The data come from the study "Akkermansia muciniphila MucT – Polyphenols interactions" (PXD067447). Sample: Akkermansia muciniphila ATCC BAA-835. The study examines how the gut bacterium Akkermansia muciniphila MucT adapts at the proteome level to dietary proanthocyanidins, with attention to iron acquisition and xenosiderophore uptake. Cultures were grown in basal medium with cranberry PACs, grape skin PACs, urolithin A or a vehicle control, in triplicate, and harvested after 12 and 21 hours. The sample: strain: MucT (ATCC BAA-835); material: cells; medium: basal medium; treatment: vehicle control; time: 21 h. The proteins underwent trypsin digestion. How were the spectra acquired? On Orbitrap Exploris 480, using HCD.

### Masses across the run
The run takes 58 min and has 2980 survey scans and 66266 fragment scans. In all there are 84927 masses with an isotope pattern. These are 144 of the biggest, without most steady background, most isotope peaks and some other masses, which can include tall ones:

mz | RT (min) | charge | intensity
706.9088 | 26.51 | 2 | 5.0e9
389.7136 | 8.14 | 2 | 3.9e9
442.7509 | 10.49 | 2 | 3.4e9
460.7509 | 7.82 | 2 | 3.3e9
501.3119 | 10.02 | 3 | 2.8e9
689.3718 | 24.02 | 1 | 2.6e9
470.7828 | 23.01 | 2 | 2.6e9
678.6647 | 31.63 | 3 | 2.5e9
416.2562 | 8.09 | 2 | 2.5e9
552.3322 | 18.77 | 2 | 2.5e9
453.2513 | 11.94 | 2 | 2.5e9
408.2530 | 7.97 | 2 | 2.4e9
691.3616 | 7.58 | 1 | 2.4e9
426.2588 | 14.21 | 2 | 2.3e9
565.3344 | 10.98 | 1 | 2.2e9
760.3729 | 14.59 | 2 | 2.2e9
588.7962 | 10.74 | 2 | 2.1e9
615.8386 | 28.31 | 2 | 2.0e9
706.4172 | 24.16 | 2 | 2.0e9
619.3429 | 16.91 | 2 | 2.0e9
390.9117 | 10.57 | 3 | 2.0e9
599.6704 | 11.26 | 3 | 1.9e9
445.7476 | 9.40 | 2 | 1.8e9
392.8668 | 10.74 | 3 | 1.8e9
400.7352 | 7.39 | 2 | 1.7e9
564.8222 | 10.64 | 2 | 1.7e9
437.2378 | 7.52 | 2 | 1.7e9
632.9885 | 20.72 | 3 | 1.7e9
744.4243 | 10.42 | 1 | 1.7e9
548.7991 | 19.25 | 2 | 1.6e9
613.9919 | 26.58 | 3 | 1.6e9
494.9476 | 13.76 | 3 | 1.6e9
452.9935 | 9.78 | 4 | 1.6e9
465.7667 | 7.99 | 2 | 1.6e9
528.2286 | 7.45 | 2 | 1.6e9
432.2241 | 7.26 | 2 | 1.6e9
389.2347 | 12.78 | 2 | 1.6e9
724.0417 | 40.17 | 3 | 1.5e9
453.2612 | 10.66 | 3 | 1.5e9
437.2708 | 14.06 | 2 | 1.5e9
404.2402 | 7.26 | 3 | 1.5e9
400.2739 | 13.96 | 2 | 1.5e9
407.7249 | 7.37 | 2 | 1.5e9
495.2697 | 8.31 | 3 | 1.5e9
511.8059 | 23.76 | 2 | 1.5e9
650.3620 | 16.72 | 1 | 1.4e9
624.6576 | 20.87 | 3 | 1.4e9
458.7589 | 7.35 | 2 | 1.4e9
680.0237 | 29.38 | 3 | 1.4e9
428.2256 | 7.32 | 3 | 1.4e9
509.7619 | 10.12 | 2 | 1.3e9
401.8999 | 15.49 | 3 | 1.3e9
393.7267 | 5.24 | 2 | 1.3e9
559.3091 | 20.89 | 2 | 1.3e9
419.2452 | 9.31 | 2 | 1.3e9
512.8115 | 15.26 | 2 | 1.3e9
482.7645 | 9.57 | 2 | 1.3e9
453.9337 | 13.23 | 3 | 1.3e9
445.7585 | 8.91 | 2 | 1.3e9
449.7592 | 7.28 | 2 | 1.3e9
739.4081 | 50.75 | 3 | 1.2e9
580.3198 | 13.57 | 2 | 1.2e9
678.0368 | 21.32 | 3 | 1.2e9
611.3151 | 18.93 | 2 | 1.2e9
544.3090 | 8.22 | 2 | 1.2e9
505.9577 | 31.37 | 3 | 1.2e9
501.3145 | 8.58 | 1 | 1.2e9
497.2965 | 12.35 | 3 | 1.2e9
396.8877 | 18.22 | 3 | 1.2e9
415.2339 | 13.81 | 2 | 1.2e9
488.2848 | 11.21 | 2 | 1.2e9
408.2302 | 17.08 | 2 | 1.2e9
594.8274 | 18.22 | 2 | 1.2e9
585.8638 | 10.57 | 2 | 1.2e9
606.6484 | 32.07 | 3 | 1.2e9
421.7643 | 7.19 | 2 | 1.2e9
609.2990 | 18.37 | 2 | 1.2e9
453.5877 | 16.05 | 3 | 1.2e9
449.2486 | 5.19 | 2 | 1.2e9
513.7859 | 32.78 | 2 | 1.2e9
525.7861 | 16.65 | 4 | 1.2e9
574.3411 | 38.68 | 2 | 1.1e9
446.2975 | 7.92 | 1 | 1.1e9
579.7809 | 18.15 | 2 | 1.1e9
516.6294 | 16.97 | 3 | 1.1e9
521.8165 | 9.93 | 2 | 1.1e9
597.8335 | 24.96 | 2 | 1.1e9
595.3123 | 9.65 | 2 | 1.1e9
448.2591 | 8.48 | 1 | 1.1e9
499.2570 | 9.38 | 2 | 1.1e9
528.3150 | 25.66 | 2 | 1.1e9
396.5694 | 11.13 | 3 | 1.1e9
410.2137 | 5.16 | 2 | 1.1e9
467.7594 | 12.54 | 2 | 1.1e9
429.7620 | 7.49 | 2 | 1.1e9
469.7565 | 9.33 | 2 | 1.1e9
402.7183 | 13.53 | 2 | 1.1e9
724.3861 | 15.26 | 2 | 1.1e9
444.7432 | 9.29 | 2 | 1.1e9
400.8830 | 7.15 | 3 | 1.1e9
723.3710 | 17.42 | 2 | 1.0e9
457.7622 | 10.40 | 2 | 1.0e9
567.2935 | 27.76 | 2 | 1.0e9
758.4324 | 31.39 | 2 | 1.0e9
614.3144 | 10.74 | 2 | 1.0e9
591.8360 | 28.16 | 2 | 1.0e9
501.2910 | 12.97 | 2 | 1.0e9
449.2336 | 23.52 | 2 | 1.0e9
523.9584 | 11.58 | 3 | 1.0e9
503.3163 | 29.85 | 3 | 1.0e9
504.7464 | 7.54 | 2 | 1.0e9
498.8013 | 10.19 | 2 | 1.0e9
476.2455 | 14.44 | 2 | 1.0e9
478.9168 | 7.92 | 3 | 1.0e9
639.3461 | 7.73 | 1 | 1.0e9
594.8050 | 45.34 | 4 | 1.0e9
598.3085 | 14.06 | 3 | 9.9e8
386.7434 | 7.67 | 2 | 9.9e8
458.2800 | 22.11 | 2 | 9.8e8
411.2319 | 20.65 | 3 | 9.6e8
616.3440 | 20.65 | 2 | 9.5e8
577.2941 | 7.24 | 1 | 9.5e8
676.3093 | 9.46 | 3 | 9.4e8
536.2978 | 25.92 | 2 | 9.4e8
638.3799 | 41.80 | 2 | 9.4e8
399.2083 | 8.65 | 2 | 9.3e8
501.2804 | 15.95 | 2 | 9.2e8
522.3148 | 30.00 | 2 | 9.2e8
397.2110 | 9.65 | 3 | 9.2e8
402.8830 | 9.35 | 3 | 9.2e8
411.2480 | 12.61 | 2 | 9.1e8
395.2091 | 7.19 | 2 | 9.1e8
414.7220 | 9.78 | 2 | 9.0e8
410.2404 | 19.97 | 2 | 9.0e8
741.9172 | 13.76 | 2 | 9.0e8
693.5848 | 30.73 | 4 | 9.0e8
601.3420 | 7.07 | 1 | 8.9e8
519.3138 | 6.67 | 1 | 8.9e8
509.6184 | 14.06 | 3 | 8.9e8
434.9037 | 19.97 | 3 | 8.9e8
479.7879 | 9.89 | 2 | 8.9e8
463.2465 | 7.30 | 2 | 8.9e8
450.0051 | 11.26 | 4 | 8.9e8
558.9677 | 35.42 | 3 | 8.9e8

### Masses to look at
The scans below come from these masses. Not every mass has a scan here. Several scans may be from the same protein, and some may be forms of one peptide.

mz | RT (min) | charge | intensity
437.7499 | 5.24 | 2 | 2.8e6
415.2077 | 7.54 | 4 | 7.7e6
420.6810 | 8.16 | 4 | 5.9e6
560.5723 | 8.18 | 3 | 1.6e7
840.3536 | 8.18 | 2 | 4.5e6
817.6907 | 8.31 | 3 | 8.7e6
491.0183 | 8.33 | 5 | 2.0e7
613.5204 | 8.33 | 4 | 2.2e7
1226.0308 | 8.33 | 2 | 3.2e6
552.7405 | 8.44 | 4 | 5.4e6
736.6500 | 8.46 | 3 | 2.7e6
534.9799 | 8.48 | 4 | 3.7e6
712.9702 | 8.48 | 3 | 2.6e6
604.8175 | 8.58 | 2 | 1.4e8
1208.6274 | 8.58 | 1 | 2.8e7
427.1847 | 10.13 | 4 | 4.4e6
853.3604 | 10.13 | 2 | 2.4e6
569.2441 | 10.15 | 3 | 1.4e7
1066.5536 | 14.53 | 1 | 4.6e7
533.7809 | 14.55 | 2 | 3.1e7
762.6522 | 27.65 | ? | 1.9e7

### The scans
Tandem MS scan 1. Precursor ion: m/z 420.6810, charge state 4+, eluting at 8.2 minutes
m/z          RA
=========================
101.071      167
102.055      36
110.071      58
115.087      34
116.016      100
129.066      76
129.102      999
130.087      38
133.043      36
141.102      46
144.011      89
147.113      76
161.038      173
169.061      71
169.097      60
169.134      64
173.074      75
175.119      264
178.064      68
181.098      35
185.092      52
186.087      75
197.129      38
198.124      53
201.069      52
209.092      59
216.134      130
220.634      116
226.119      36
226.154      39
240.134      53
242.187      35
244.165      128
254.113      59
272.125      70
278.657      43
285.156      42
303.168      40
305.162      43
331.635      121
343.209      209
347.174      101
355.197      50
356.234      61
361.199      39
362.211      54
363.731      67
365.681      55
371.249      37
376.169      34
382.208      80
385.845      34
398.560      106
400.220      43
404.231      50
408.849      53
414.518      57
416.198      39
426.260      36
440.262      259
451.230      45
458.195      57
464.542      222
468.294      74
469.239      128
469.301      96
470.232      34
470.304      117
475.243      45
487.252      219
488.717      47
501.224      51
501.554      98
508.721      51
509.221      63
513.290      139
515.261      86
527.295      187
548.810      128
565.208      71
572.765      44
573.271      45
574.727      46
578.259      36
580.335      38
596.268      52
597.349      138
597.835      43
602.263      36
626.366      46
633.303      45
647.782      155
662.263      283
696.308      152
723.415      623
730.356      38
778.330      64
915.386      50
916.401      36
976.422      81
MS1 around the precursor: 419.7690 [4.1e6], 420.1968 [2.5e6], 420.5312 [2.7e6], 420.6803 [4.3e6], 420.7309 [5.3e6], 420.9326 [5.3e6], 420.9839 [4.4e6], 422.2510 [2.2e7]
Explained peaks:
101.071	immonium Q
102.055	immonium E
129.102	y1-18
130.087	y1-17
133.043	a2
147.113	y1
161.038	b2
226.154	y2-18
244.165	y2
331.635	y6^2
347.174	y3
464.542	y13^3
488.717	y9^2
565.208	y5
647.782	y12^2
662.263	y6
696.308	y13^2
976.422	y9
Ranked matches: {"CGQPCSKGEKPCDCPK": "99%"}
Probably mixed in: KSPSSPASSKPVSPPAR (4+), giving y1 175.119, b2 216.134, y3 343.209, b4 400.220, y4 440.262, b5 487.252, y5 527.295, y7 723.415

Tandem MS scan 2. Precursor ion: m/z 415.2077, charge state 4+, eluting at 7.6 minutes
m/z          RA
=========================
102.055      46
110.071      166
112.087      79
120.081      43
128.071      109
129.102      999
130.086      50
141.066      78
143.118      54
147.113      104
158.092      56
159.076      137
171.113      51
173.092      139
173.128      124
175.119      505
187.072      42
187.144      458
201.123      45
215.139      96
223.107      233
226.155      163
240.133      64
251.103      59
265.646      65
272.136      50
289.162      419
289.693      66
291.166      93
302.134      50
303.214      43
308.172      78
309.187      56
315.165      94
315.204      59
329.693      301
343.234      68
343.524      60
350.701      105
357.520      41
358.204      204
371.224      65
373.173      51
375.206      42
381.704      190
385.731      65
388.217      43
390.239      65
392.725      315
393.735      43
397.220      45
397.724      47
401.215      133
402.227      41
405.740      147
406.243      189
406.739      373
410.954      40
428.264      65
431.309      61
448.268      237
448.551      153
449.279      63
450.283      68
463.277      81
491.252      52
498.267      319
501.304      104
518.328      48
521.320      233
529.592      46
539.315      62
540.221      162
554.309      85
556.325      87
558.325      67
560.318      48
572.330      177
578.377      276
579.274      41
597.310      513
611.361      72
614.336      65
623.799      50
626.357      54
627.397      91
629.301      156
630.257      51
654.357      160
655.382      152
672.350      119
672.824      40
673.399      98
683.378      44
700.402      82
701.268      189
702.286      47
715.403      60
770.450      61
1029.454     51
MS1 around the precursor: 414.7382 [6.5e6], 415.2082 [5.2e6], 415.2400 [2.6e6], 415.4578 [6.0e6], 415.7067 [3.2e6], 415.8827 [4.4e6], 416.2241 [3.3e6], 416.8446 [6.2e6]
Explained peaks:
102.055	immonium E
159.076	a2
187.072	b2
201.123	y2-17
309.187	y9^3
315.165	b3
315.204	y3
343.524	y10^3
350.701	y7^2
405.740	y8-18^2
406.243	y8-17^2
410.954	parent-17^4
448.551	y13^3
463.277	y9^2
491.252	y14^3
623.799	y12^2
630.257	b6
683.378	y7-17
700.402	y7
Ranked matches: {"GEKPCDCPKKGEAPKA": "90%"}
Probably mixed in: TIGRPER (2+), giving y1 175.119, b2 215.139, y3 401.215, b4 428.264, y5 614.336, b6 654.357

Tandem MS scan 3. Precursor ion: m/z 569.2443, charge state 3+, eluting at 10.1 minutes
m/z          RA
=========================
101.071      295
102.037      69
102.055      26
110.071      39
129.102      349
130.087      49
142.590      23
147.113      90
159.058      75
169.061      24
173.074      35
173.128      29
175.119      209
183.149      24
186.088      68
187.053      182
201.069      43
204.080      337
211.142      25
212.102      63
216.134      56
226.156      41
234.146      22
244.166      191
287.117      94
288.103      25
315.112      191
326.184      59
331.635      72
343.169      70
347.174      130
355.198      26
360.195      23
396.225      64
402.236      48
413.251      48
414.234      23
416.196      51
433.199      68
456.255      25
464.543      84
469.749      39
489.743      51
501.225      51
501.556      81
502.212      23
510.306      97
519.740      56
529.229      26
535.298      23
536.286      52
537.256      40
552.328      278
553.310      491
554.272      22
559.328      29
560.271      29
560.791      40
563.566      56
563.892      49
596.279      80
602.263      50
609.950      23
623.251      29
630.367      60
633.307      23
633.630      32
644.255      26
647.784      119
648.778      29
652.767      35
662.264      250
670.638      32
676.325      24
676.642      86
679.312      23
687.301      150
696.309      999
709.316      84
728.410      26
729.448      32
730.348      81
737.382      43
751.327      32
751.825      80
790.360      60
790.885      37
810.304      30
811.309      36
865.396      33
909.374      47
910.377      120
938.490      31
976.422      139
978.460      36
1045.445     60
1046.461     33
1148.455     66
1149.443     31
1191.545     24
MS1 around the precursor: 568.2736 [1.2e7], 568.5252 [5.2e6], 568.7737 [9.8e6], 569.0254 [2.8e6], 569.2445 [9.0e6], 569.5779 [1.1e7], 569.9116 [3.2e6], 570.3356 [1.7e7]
Compared with scan 1, this peptide measures about 26.02 Da heavier. Shared peaks include scan 1's y2, y3, y6, y6^2, y9, y12^2, y13^2 and y13^3. Shifted by that mass: scan 1's b2 to 187.053.
Explained peaks:
101.071	immonium Q
102.037	a1
102.055	immonium E
129.102	y1-18
130.087	y1-17
147.113	y1
159.058	a2
187.053	b2
226.156	y2-18
244.166	y2
287.117	a3
288.103	int PCS
315.112	b3
331.635	y6^2
347.174	y3
355.198	int EKP
416.196	int PCSK
464.543	y13^3
563.566	parent-17^3
596.279	y11^2
602.263	int PCSKGE
644.255	y6-18
647.784	y12^2
662.264	y6
687.301	y13-18^2
696.309	y13^2
751.327	y14-18^2
751.825	y14-17^2
790.360	y7
976.422	y9
1191.545	y11
Ranked matches: {"[Delta:H(2)C(2)]-CGQPCSKGEKPCDCPK": "90%"}

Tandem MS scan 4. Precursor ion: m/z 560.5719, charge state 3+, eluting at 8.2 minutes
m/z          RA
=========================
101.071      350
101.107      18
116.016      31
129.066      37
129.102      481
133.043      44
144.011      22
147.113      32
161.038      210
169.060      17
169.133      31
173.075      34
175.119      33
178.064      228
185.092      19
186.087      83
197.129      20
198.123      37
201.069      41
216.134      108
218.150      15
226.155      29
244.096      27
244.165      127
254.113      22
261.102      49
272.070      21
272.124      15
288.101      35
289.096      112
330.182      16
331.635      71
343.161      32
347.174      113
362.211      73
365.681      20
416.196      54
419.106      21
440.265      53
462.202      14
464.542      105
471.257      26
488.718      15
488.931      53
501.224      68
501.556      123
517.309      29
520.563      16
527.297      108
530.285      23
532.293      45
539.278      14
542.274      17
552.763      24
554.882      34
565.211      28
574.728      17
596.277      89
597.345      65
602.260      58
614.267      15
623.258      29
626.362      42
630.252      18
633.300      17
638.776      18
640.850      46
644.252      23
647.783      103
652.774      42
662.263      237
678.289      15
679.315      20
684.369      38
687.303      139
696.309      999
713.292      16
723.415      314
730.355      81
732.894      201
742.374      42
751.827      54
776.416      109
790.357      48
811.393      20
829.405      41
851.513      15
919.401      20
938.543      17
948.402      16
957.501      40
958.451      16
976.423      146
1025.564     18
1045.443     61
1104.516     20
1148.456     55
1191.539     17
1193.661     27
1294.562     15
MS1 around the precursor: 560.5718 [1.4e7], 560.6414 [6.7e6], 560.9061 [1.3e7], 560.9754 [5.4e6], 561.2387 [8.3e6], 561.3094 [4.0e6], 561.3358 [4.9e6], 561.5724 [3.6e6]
Same neutral mass as scan 1, at another charge and at about the same time. Recurring here: scan 1's y5, y6, y6^2, y9, y9^2, y12^2, y13^2 and y13^3.
Explained peaks:
101.071	immonium Q
101.107	immonium K
129.102	y1-18
133.043	a2
147.113	y1
161.038	b2
173.075	int PC-28
186.087	int GQ
201.069	int PC
226.155	y2-18
244.165	y2
261.102	a3
272.070	b3-17
288.101	int PCS
289.096	b3
331.635	y6^2
347.174	y3
416.196	int PCSK
419.106	int PCDC
462.202	y4
464.542	y13^3
488.718	y9^2
552.763	y10^2
565.211	y5
596.277	y11^2
602.260	int PCSKGE
638.776	y12-18^2
644.252	y6-18
647.783	y12^2
662.263	y6
687.303	y13-18^2
696.309	y13^2
751.827	y14-17^2
790.357	y7
919.401	y8
976.423	y9
1104.516	y10
1191.539	y11
1294.562	y12
Ranked matches: {"CGQPCSKGEKPCDCPK": "99%"}
Probably mixed in: KSPSSPASSKPVSPPAR (3+), giving y1 175.119, b2 216.134, y5 527.297, y6 626.362, y7 723.415, b8 742.374, b9 829.405, y8 851.513, y9 938.543, b10 957.501, y12 1193.661

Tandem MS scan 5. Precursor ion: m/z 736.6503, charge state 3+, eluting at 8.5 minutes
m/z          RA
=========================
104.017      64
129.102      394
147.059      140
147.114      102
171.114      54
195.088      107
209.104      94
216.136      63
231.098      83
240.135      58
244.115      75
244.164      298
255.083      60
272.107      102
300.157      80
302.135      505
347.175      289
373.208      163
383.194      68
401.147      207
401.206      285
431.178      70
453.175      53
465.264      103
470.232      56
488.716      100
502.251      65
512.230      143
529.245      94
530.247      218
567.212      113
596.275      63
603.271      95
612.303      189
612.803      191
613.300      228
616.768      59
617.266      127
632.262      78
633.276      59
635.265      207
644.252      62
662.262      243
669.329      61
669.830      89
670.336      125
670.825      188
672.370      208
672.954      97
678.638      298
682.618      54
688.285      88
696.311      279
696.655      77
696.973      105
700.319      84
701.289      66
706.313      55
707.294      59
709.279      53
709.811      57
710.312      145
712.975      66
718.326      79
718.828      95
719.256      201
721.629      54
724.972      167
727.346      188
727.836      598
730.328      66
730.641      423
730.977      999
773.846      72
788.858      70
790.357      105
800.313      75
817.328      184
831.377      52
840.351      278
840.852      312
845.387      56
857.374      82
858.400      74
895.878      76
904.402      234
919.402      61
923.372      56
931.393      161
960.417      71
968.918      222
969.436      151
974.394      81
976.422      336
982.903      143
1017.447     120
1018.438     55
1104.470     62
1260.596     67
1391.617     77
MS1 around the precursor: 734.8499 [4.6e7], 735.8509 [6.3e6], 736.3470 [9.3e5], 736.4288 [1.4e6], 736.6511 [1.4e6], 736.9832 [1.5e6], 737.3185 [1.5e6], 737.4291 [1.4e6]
Compared with scan 1, the neutral mass is about 528.23 Da heavier. The peaks in common include scan 1's y1, y2, y3, y6, y9, y9^2 and y13^2.
Explained peaks:
129.102	y1-18
147.059	a1
147.114	y1
216.136	int SK
244.115	a2
244.164	y2
272.107	b2
347.175	y3
401.147	b3
488.716	y9^2
529.245	b4
596.275	y11^2
603.271	y17^3
616.768	b11^2
632.262	b5
644.252	y6-18
662.262	y6
678.638	y19^3
696.311	y13^2
701.289	b13-17^2
709.811	b13^2
730.641	parent-18^3
730.977	parent-17^3
773.846	b14^2
788.858	y15^2
790.357	y7
800.313	b7-17
817.328	b7
840.351	y16^2
840.852	y16^2 isotope
895.878	y17-17^2
904.402	y17^2
919.402	y8
931.393	b17^2
960.417	y18-17^2
968.918	y18^2
974.394	b18-17^2
976.422	y9
982.903	b18^2
1017.447	y19^2
1104.470	parent^2
1391.617	y13
Ranked matches: {"C[Propionamide]PEKCGQPCSKGEKPCDCPK": "90%"}

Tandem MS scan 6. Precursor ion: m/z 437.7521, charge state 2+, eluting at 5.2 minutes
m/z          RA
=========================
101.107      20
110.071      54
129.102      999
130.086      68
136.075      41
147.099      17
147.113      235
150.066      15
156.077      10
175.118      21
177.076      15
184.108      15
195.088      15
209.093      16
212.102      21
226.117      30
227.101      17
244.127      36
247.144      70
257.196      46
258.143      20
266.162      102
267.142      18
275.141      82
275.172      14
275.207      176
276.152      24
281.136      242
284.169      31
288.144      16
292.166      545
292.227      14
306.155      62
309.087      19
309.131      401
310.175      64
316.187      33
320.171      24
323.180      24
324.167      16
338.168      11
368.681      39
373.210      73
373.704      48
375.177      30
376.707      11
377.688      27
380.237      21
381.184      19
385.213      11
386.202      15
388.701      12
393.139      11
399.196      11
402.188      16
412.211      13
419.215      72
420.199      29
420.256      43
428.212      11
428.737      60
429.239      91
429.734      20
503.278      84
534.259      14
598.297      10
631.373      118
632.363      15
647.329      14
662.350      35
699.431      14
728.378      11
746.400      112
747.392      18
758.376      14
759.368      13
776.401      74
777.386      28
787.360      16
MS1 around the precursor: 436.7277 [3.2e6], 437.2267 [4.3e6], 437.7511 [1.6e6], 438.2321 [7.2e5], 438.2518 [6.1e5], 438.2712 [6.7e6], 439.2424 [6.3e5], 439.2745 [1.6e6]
Explained peaks:
101.107	a1
175.118	y1
226.117	b2-18
227.101	b2-17
244.127	b2
316.187	y5^2
373.704	y6^2
375.177	y3
428.737	parent-18^2
429.239	parent-17^2
503.278	y4
631.373	y5
728.378	y6-18
746.400	y6
Ranked matches: {"KDKKCPR": "90%"}

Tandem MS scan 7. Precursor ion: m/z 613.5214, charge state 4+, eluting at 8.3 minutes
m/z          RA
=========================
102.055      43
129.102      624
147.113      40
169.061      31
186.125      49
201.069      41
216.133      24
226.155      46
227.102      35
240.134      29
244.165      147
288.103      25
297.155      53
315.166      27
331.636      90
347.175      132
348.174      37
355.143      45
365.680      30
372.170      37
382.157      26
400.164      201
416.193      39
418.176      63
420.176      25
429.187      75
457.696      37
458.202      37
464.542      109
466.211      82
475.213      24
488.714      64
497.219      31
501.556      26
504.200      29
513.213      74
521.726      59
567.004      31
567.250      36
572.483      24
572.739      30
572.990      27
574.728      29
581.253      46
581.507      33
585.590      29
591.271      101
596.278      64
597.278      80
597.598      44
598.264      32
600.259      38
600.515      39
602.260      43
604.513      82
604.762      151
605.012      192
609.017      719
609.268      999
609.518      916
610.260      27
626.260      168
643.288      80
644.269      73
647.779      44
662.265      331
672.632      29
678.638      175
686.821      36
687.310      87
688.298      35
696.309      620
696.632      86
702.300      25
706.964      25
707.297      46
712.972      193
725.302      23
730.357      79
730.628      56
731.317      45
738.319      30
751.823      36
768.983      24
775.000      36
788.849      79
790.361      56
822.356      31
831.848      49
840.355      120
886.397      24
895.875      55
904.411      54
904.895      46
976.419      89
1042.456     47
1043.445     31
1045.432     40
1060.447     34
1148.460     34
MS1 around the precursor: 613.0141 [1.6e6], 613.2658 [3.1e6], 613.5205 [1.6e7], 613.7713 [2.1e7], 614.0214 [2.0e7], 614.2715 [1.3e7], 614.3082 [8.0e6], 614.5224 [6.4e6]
Relative to scan 1, the neutral mass is about 771.36 Da heavier. Recurring here: scan 1's y3, y6, y6^2, y9, y9^2, y12^2, y13^2 and y13^3.
Explained peaks:
102.055	a1
129.102	y1-18
147.113	y1
169.061	b2-18
186.125	int GK
201.069	int CP
216.133	int SK
226.155	y2-18
227.102	int PE
244.165	y2
288.103	int PCS
297.155	b3-18
315.166	b3
331.636	y6^2
347.175	y3
400.164	b4-18
416.193	int PCSK
418.176	b4
429.187	b8-18^2
457.696	b9-18^2
458.202	b9-18^2 isotope
464.542	y13^3
488.714	y9^2
497.219	b5-18
521.726	b10-18^2
567.004	y21^4
567.250	y21^4 isotope
596.278	y11^2
597.278	b17^3
602.260	int PCSKGE
609.017	parent-18^4
609.268	parent-17^4
609.518	parent-17^4 isotope
626.260	b6-18
643.288	int PEKCGQ
644.269	b6
647.779	y12^2
662.265	y6
678.638	y19^3
687.310	y13-18^2
696.309	y13^2
702.300	b20^3
712.972	y20^3
738.319	b14^2
751.823	y14-17^2
768.983	b22^3
788.849	y15^2
790.361	y7
822.356	b16-18^2
831.848	y16-17^2
840.355	y16^2
886.397	b17-18^2
895.875	y17-17^2
904.411	y17^2
976.419	y9
1042.456	b10-18
1060.447	b10
Ranked matches: {"EGKCPEKCGQPCSKGEKPCDCPK": "99%"}

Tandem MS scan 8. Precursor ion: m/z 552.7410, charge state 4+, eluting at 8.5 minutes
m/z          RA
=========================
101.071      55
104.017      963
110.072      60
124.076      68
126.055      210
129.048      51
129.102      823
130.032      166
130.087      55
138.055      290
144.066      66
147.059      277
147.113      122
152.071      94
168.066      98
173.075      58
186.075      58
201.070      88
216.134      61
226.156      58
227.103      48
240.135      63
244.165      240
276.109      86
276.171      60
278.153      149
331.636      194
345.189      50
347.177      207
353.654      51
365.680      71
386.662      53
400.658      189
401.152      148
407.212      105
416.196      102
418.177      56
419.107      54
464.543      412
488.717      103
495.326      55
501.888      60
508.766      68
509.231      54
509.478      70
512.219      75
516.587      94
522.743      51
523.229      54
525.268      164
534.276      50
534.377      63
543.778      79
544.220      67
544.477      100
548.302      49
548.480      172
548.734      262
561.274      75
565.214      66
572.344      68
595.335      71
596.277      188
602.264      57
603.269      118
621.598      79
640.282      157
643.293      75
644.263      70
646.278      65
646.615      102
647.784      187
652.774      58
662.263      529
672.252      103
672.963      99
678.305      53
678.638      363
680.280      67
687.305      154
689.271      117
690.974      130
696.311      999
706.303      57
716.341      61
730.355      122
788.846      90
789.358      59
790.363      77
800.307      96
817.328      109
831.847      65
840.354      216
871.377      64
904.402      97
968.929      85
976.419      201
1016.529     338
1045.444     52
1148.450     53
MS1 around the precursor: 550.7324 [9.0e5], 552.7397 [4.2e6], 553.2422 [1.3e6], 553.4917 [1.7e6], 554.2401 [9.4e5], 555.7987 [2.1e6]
Same neutral mass as scan 5, in a different charge state and at about the same time. Shared peaks include that scan's y11^2, y13^2, y15^2, y16^2, y17^2, y17^3, y18^2 and y19^3.
Explained peaks:
101.071	immonium Q
129.102	y1-18
130.087	y1-17
147.059	a1
147.113	y1
173.075	int PC-28
201.070	int PC
216.134	int SK
226.156	y2-18
227.103	int PE
244.165	y2
331.636	y6^2
347.177	y3
400.658	b7-17^2
401.152	b3
416.196	int PCSK
418.177	int EKCG
419.107	int PCDC
464.543	y13^3
488.717	y9^2
509.231	y19^4
509.478	y19^4 isotope
512.219	b4-17
548.480	parent-17^4
548.734	parent-17^4 isotope
565.214	y5
596.277	y11^2
602.264	int PCSKGE
603.269	y17^3
644.263	y6-18
646.278	y18^3
646.615	y18^3 isotope
647.784	y12^2
662.263	y6
672.252	b6-17
678.638	y19^3
687.305	y13-18^2
689.271	b6
696.311	y13^2
788.846	y15^2
790.363	y7
800.307	b7-17
817.328	b7
831.847	y16-17^2
840.354	y16^2
904.402	y17^2
968.929	y18^2
976.419	y9
Ranked matches: {"C[Propionamide]PEKCGQPCSKGEKPCDCPK": "80%", "none of these": "20%"}

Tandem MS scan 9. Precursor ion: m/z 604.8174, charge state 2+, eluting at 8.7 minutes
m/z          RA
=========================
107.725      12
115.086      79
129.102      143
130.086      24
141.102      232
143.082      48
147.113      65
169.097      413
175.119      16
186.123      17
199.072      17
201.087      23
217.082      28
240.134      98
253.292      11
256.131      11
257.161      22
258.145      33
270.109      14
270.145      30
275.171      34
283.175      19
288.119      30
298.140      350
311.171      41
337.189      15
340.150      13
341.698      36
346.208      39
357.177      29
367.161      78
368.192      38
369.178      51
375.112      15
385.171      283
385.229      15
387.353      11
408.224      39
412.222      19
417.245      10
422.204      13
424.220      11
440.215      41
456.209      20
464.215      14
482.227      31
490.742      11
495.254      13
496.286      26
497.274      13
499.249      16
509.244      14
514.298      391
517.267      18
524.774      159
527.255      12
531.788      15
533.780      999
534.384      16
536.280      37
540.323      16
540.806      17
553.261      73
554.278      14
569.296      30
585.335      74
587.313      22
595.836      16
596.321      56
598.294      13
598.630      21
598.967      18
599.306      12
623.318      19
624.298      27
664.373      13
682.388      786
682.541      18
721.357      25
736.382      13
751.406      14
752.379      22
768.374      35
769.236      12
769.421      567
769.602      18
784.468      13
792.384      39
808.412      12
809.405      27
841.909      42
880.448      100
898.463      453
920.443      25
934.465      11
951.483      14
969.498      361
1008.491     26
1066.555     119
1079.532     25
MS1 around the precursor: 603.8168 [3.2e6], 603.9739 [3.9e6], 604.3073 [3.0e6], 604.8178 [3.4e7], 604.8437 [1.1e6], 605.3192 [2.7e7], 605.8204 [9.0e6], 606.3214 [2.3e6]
Explained peaks:
115.086	a2
129.102	y1-18
130.086	y1-17
141.102	int AP-28
143.082	b2
147.113	y1
169.097	int AP
199.072	int ES-18
201.087	int AE
217.082	int ES
240.134	b3
256.131	int SPA
257.161	y2-18
258.145	y2-17
270.109	int AES-18
275.171	y2
283.175	a4
288.119	int AES
298.140	int PAE
311.171	b4
337.189	int PAPA
341.698	y7^2
346.208	y3
368.192	int PAAQ
369.178	int APAE
385.171	int PAES
408.224	int PAPAA
412.222	a5
417.245	y4
422.204	b5-18
440.215	b5
482.227	int PAESP
497.274	y5-17
514.298	y5
524.774	y11-18^2
533.780	y11^2
536.280	int PAPAAQ
553.261	int PAESPA
569.296	y12^2
585.335	y6
624.298	b7
682.388	y7
751.406	y8-18
769.421	y8
792.384	b9
880.448	y9-18
898.463	y9
934.465	b11
951.483	y10-18
969.498	y10
1066.555	y11
Ranked matches: {"AAPAESPAPAAQK": "99%"}

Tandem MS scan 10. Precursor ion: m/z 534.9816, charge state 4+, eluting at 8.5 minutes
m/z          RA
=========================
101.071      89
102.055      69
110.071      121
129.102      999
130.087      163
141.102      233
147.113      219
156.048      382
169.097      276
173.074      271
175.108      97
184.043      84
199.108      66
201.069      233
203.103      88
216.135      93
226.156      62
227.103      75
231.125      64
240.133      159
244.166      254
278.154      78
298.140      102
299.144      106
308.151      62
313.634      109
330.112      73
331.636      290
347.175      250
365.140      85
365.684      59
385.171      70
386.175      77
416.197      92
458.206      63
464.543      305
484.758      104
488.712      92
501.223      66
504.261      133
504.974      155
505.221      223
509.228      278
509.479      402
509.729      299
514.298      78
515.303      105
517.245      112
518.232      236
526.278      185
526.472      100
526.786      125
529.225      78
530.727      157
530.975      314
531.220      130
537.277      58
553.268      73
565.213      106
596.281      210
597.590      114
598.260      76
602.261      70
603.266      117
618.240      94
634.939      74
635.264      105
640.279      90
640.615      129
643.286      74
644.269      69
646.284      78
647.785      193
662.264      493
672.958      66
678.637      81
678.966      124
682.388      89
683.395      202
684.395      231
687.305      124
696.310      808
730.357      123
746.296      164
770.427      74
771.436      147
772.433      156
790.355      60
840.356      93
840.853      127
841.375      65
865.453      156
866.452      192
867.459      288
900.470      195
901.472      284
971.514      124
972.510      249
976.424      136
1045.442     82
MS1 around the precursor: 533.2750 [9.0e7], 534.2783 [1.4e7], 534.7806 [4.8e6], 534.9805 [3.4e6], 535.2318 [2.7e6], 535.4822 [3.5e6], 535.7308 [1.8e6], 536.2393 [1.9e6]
Relative to scan 5, this peptide measures about 71.03 Da lighter. Recurring here: that scan's y7, y9, y9^2, y11^2, y13^2, y16^2, y17^3 and y19^3. Shifted by that mass: that scan's b2 to 201.069, b3 to 330.112, b4 to 458.206, b7 to 746.296.
Explained peaks:
101.071	immonium Q
102.055	immonium E
129.102	y1-18
130.087	y1-17
147.113	y1
173.074	a2
201.069	b2
226.156	y2-18
244.166	y2
330.112	b3
331.636	y6^2
347.175	y3
365.140	b7-17^2
416.197	int PCSK
458.206	b4
464.543	y13^3
488.712	y9^2
509.228	y19^4
509.479	y19^4 isotope
509.729	y19^4 2nd isotope
530.727	parent-17^4
530.975	parent-17^4 isotope
565.213	y5
596.281	y11^2
602.261	int PCSKGE
603.266	y17^3
618.240	b6
643.286	int PEKCGQ
646.284	y18^3
647.785	y12^2
662.264	y6
678.637	y19^3
678.966	y19^3 isotope
687.305	y13-18^2
696.310	y13^2
746.296	b7
790.355	y7
840.356	y16^2
840.853	y16^2 isotope
976.424	y9
Ranked matches: {"CPEKCGQPCSKGEKPCDCPK": "99%"}

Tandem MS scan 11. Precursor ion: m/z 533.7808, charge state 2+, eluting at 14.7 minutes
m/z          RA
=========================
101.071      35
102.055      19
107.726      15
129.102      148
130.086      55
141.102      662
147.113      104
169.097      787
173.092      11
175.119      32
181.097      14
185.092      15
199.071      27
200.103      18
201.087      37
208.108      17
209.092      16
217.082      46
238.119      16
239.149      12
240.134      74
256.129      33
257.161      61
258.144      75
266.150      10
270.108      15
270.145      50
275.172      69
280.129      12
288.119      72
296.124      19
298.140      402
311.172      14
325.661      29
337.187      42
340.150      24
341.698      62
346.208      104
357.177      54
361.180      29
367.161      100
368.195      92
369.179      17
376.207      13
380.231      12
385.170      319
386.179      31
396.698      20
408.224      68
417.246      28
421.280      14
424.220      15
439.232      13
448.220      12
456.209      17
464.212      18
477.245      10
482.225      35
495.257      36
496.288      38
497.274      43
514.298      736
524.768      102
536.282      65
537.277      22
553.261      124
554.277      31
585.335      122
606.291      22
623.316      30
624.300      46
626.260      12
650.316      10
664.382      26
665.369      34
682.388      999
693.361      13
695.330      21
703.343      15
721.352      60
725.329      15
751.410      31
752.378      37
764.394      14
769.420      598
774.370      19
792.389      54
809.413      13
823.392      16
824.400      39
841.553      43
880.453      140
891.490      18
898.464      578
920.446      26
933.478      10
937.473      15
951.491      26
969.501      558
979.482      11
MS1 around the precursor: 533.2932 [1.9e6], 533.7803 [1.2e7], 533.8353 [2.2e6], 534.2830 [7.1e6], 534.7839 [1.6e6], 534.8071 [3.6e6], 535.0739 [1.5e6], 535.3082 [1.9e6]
Relative to scan 9, the neutral mass is about 142.07 Da lighter. The peaks in common include that scan's y4, y5, y6, y7, y7^2, y8, y9 and y10. Shifted by that mass: scan 9's b4 to 169.097 (b2 here), b5 to 298.140 (b3 here), b7 to 482.225 (b5 here), b9 to 650.316 (b7 here), b11 to 792.389 (b9 here).
Explained peaks:
101.071	immonium Q
102.055	immonium E
129.102	y1-18
130.086	y1-17
141.102	a2
147.113	y1
169.097	b2
173.092	int AE-28
185.092	int SP
199.071	int ES-18
200.103	int AQ
201.087	int AE
217.082	int ES
238.119	int SPA-18
240.134	int APA
256.129	int SPA
257.161	y2-18
258.144	y2-17
266.150	int PAP
270.108	int AES-18
270.145	a3
275.172	y2
280.129	b3-18
288.119	int AES
298.140	b3
311.172	int APAA
337.187	int PAPA
341.698	y7^2
346.208	y3
357.177	a4
367.161	b4-18
368.195	int PAAQ
376.207	y8-18^2
385.170	b4
408.224	int PAPAA
417.246	y4
464.212	b5-18
482.225	b5
497.274	y5-17
514.298	y5
536.282	int PAPAAQ
553.261	b6
585.335	y6
650.316	b7
682.388	y7
693.361	a8
703.343	b8-18
721.352	b8
751.410	y8-18
764.394	a9
769.420	y8
774.370	b9-18
792.389	b9
880.453	y9-18
898.464	y9
920.446	b10
951.491	y10-18
969.501	y10
Ranked matches: {"PAESPAPAAQK": "99%"}

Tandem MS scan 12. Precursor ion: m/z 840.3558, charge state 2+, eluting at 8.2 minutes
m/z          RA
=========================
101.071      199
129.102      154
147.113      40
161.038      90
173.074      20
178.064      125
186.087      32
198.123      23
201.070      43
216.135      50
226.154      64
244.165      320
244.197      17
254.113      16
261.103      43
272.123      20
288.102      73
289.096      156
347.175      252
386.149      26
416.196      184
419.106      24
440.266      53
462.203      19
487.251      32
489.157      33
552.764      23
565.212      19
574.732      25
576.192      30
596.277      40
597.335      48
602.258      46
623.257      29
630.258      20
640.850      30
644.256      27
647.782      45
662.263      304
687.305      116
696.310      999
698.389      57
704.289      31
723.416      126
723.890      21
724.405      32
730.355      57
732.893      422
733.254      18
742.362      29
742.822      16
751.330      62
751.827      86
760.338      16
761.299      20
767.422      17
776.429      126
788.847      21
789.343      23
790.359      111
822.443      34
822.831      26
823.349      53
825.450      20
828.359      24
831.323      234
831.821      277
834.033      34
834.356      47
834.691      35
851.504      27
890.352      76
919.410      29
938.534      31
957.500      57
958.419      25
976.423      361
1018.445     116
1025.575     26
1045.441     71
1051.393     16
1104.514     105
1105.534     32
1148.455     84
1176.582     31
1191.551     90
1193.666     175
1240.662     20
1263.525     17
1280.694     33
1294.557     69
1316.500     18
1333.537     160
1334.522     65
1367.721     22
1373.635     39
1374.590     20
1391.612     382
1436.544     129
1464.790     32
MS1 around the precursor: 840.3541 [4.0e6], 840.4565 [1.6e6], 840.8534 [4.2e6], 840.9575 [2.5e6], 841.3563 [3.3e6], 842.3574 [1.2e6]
The same neutral mass as scan 1, in a different charge state and at about the same time. The peaks in common include scan 1's y1, y2, y3, y5, y6, y9, y12^2 and y13^2.
Explained peaks:
101.071	immonium Q
129.102	y1-18
147.113	y1
161.038	b2
173.074	int PC-28
186.087	int GQ
201.070	int PC
226.154	y2-18
244.165	y2
261.103	a3
288.102	int PCS
289.096	b3
347.175	y3
386.149	b4
416.196	int PCSK
419.106	int PCDC
462.203	y4
489.157	b5
552.764	y10^2
565.212	y5
576.192	b6
596.277	y11^2
602.258	int PCSKGE
644.256	y6-18
647.782	y12^2
662.263	y6
687.305	y13-18^2
696.310	y13^2
704.289	b7
751.330	y14-18^2
751.827	y14-17^2
760.338	y14^2
788.847	y15^2
789.343	y15^2 isotope
790.359	y7
890.352	b9
919.410	y8
958.419	y9-18
976.423	y9
1018.445	b10
1104.514	y10
1191.551	y11
1294.557	y12
1316.500	b13-17
1333.537	b13
1374.590	y13-17
1391.612	y13
1436.544	b14
Ranked matches: {"CGQPCSKGEKPCDCPK": "99%"}
Probably mixed in: KSPSSPASSKPVSPPAR (2+), giving b2 216.135, b5 487.251, y7 723.416, y8 851.504, b10 957.500, y10 1025.575, y12 1193.666, y13 1280.694, y14 1367.721, y15 1464.790

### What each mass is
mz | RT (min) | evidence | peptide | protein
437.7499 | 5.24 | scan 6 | KDKKCPR | Metallothionein (B2URQ0)
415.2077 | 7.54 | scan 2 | GEKPCDCPKKGEAPKA | Metallothionein (B2URQ0)
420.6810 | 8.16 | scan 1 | CGQPCSKGEKPCDCPK | Metallothionein (B2URQ0)
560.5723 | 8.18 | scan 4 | CGQPCSKGEKPCDCPK | Metallothionein (B2URQ0)
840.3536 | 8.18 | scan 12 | CGQPCSKGEKPCDCPK | Metallothionein (B2URQ0)
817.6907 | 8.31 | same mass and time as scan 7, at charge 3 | EGKCPEKCGQPCSKGEKPCDCPK | Metallothionein (B2URQ0)
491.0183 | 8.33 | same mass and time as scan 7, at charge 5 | EGKCPEKCGQPCSKGEKPCDCPK | Metallothionein (B2URQ0)
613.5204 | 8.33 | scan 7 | EGKCPEKCGQPCSKGEKPCDCPK | Metallothionein (B2URQ0)
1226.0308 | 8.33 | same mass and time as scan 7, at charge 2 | EGKCPEKCGQPCSKGEKPCDCPK | Metallothionein (B2URQ0)
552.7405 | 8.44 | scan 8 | C[Propionamide]PEKCGQPCSKGEKPCDCPK (uncertain) | Metallothionein (B2URQ0), if the peptide is right
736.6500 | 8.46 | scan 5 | C[Propionamide]PEKCGQPCSKGEKPCDCPK | Metallothionein (B2URQ0)
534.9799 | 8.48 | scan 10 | CPEKCGQPCSKGEKPCDCPK | Metallothionein (B2URQ0)
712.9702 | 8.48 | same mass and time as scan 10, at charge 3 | CPEKCGQPCSKGEKPCDCPK | Metallothionein (B2URQ0)
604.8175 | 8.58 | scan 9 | AAPAESPAPAAQK | Metallothionein (B2URQ0)
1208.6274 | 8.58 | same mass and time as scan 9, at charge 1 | AAPAESPAPAAQK | Metallothionein (B2URQ0)
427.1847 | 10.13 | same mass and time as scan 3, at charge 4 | [Delta:H(2)C(2)]-CGQPCSKGEKPCDCPK | Metallothionein (B2URQ0)
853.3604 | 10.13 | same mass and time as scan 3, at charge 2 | [Delta:H(2)C(2)]-CGQPCSKGEKPCDCPK | Metallothionein (B2URQ0)
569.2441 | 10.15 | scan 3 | [Delta:H(2)C(2)]-CGQPCSKGEKPCDCPK | Metallothionein (B2URQ0)
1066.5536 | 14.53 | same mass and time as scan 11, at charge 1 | PAESPAPAAQK | Metallothionein (B2URQ0)
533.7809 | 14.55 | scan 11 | PAESPAPAAQK | Metallothionein (B2URQ0)
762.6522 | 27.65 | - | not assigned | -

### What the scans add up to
- Scans 1, 2, 3, 4, 5, 6, 7, 9, 10, 11 and 12: 7 peptides of Metallothionein (Amuc_1311, B2URQ0). These scans cover residues 24-36, 40-46 and 51-80 of its 80 residues. Scan 8 may belong here too.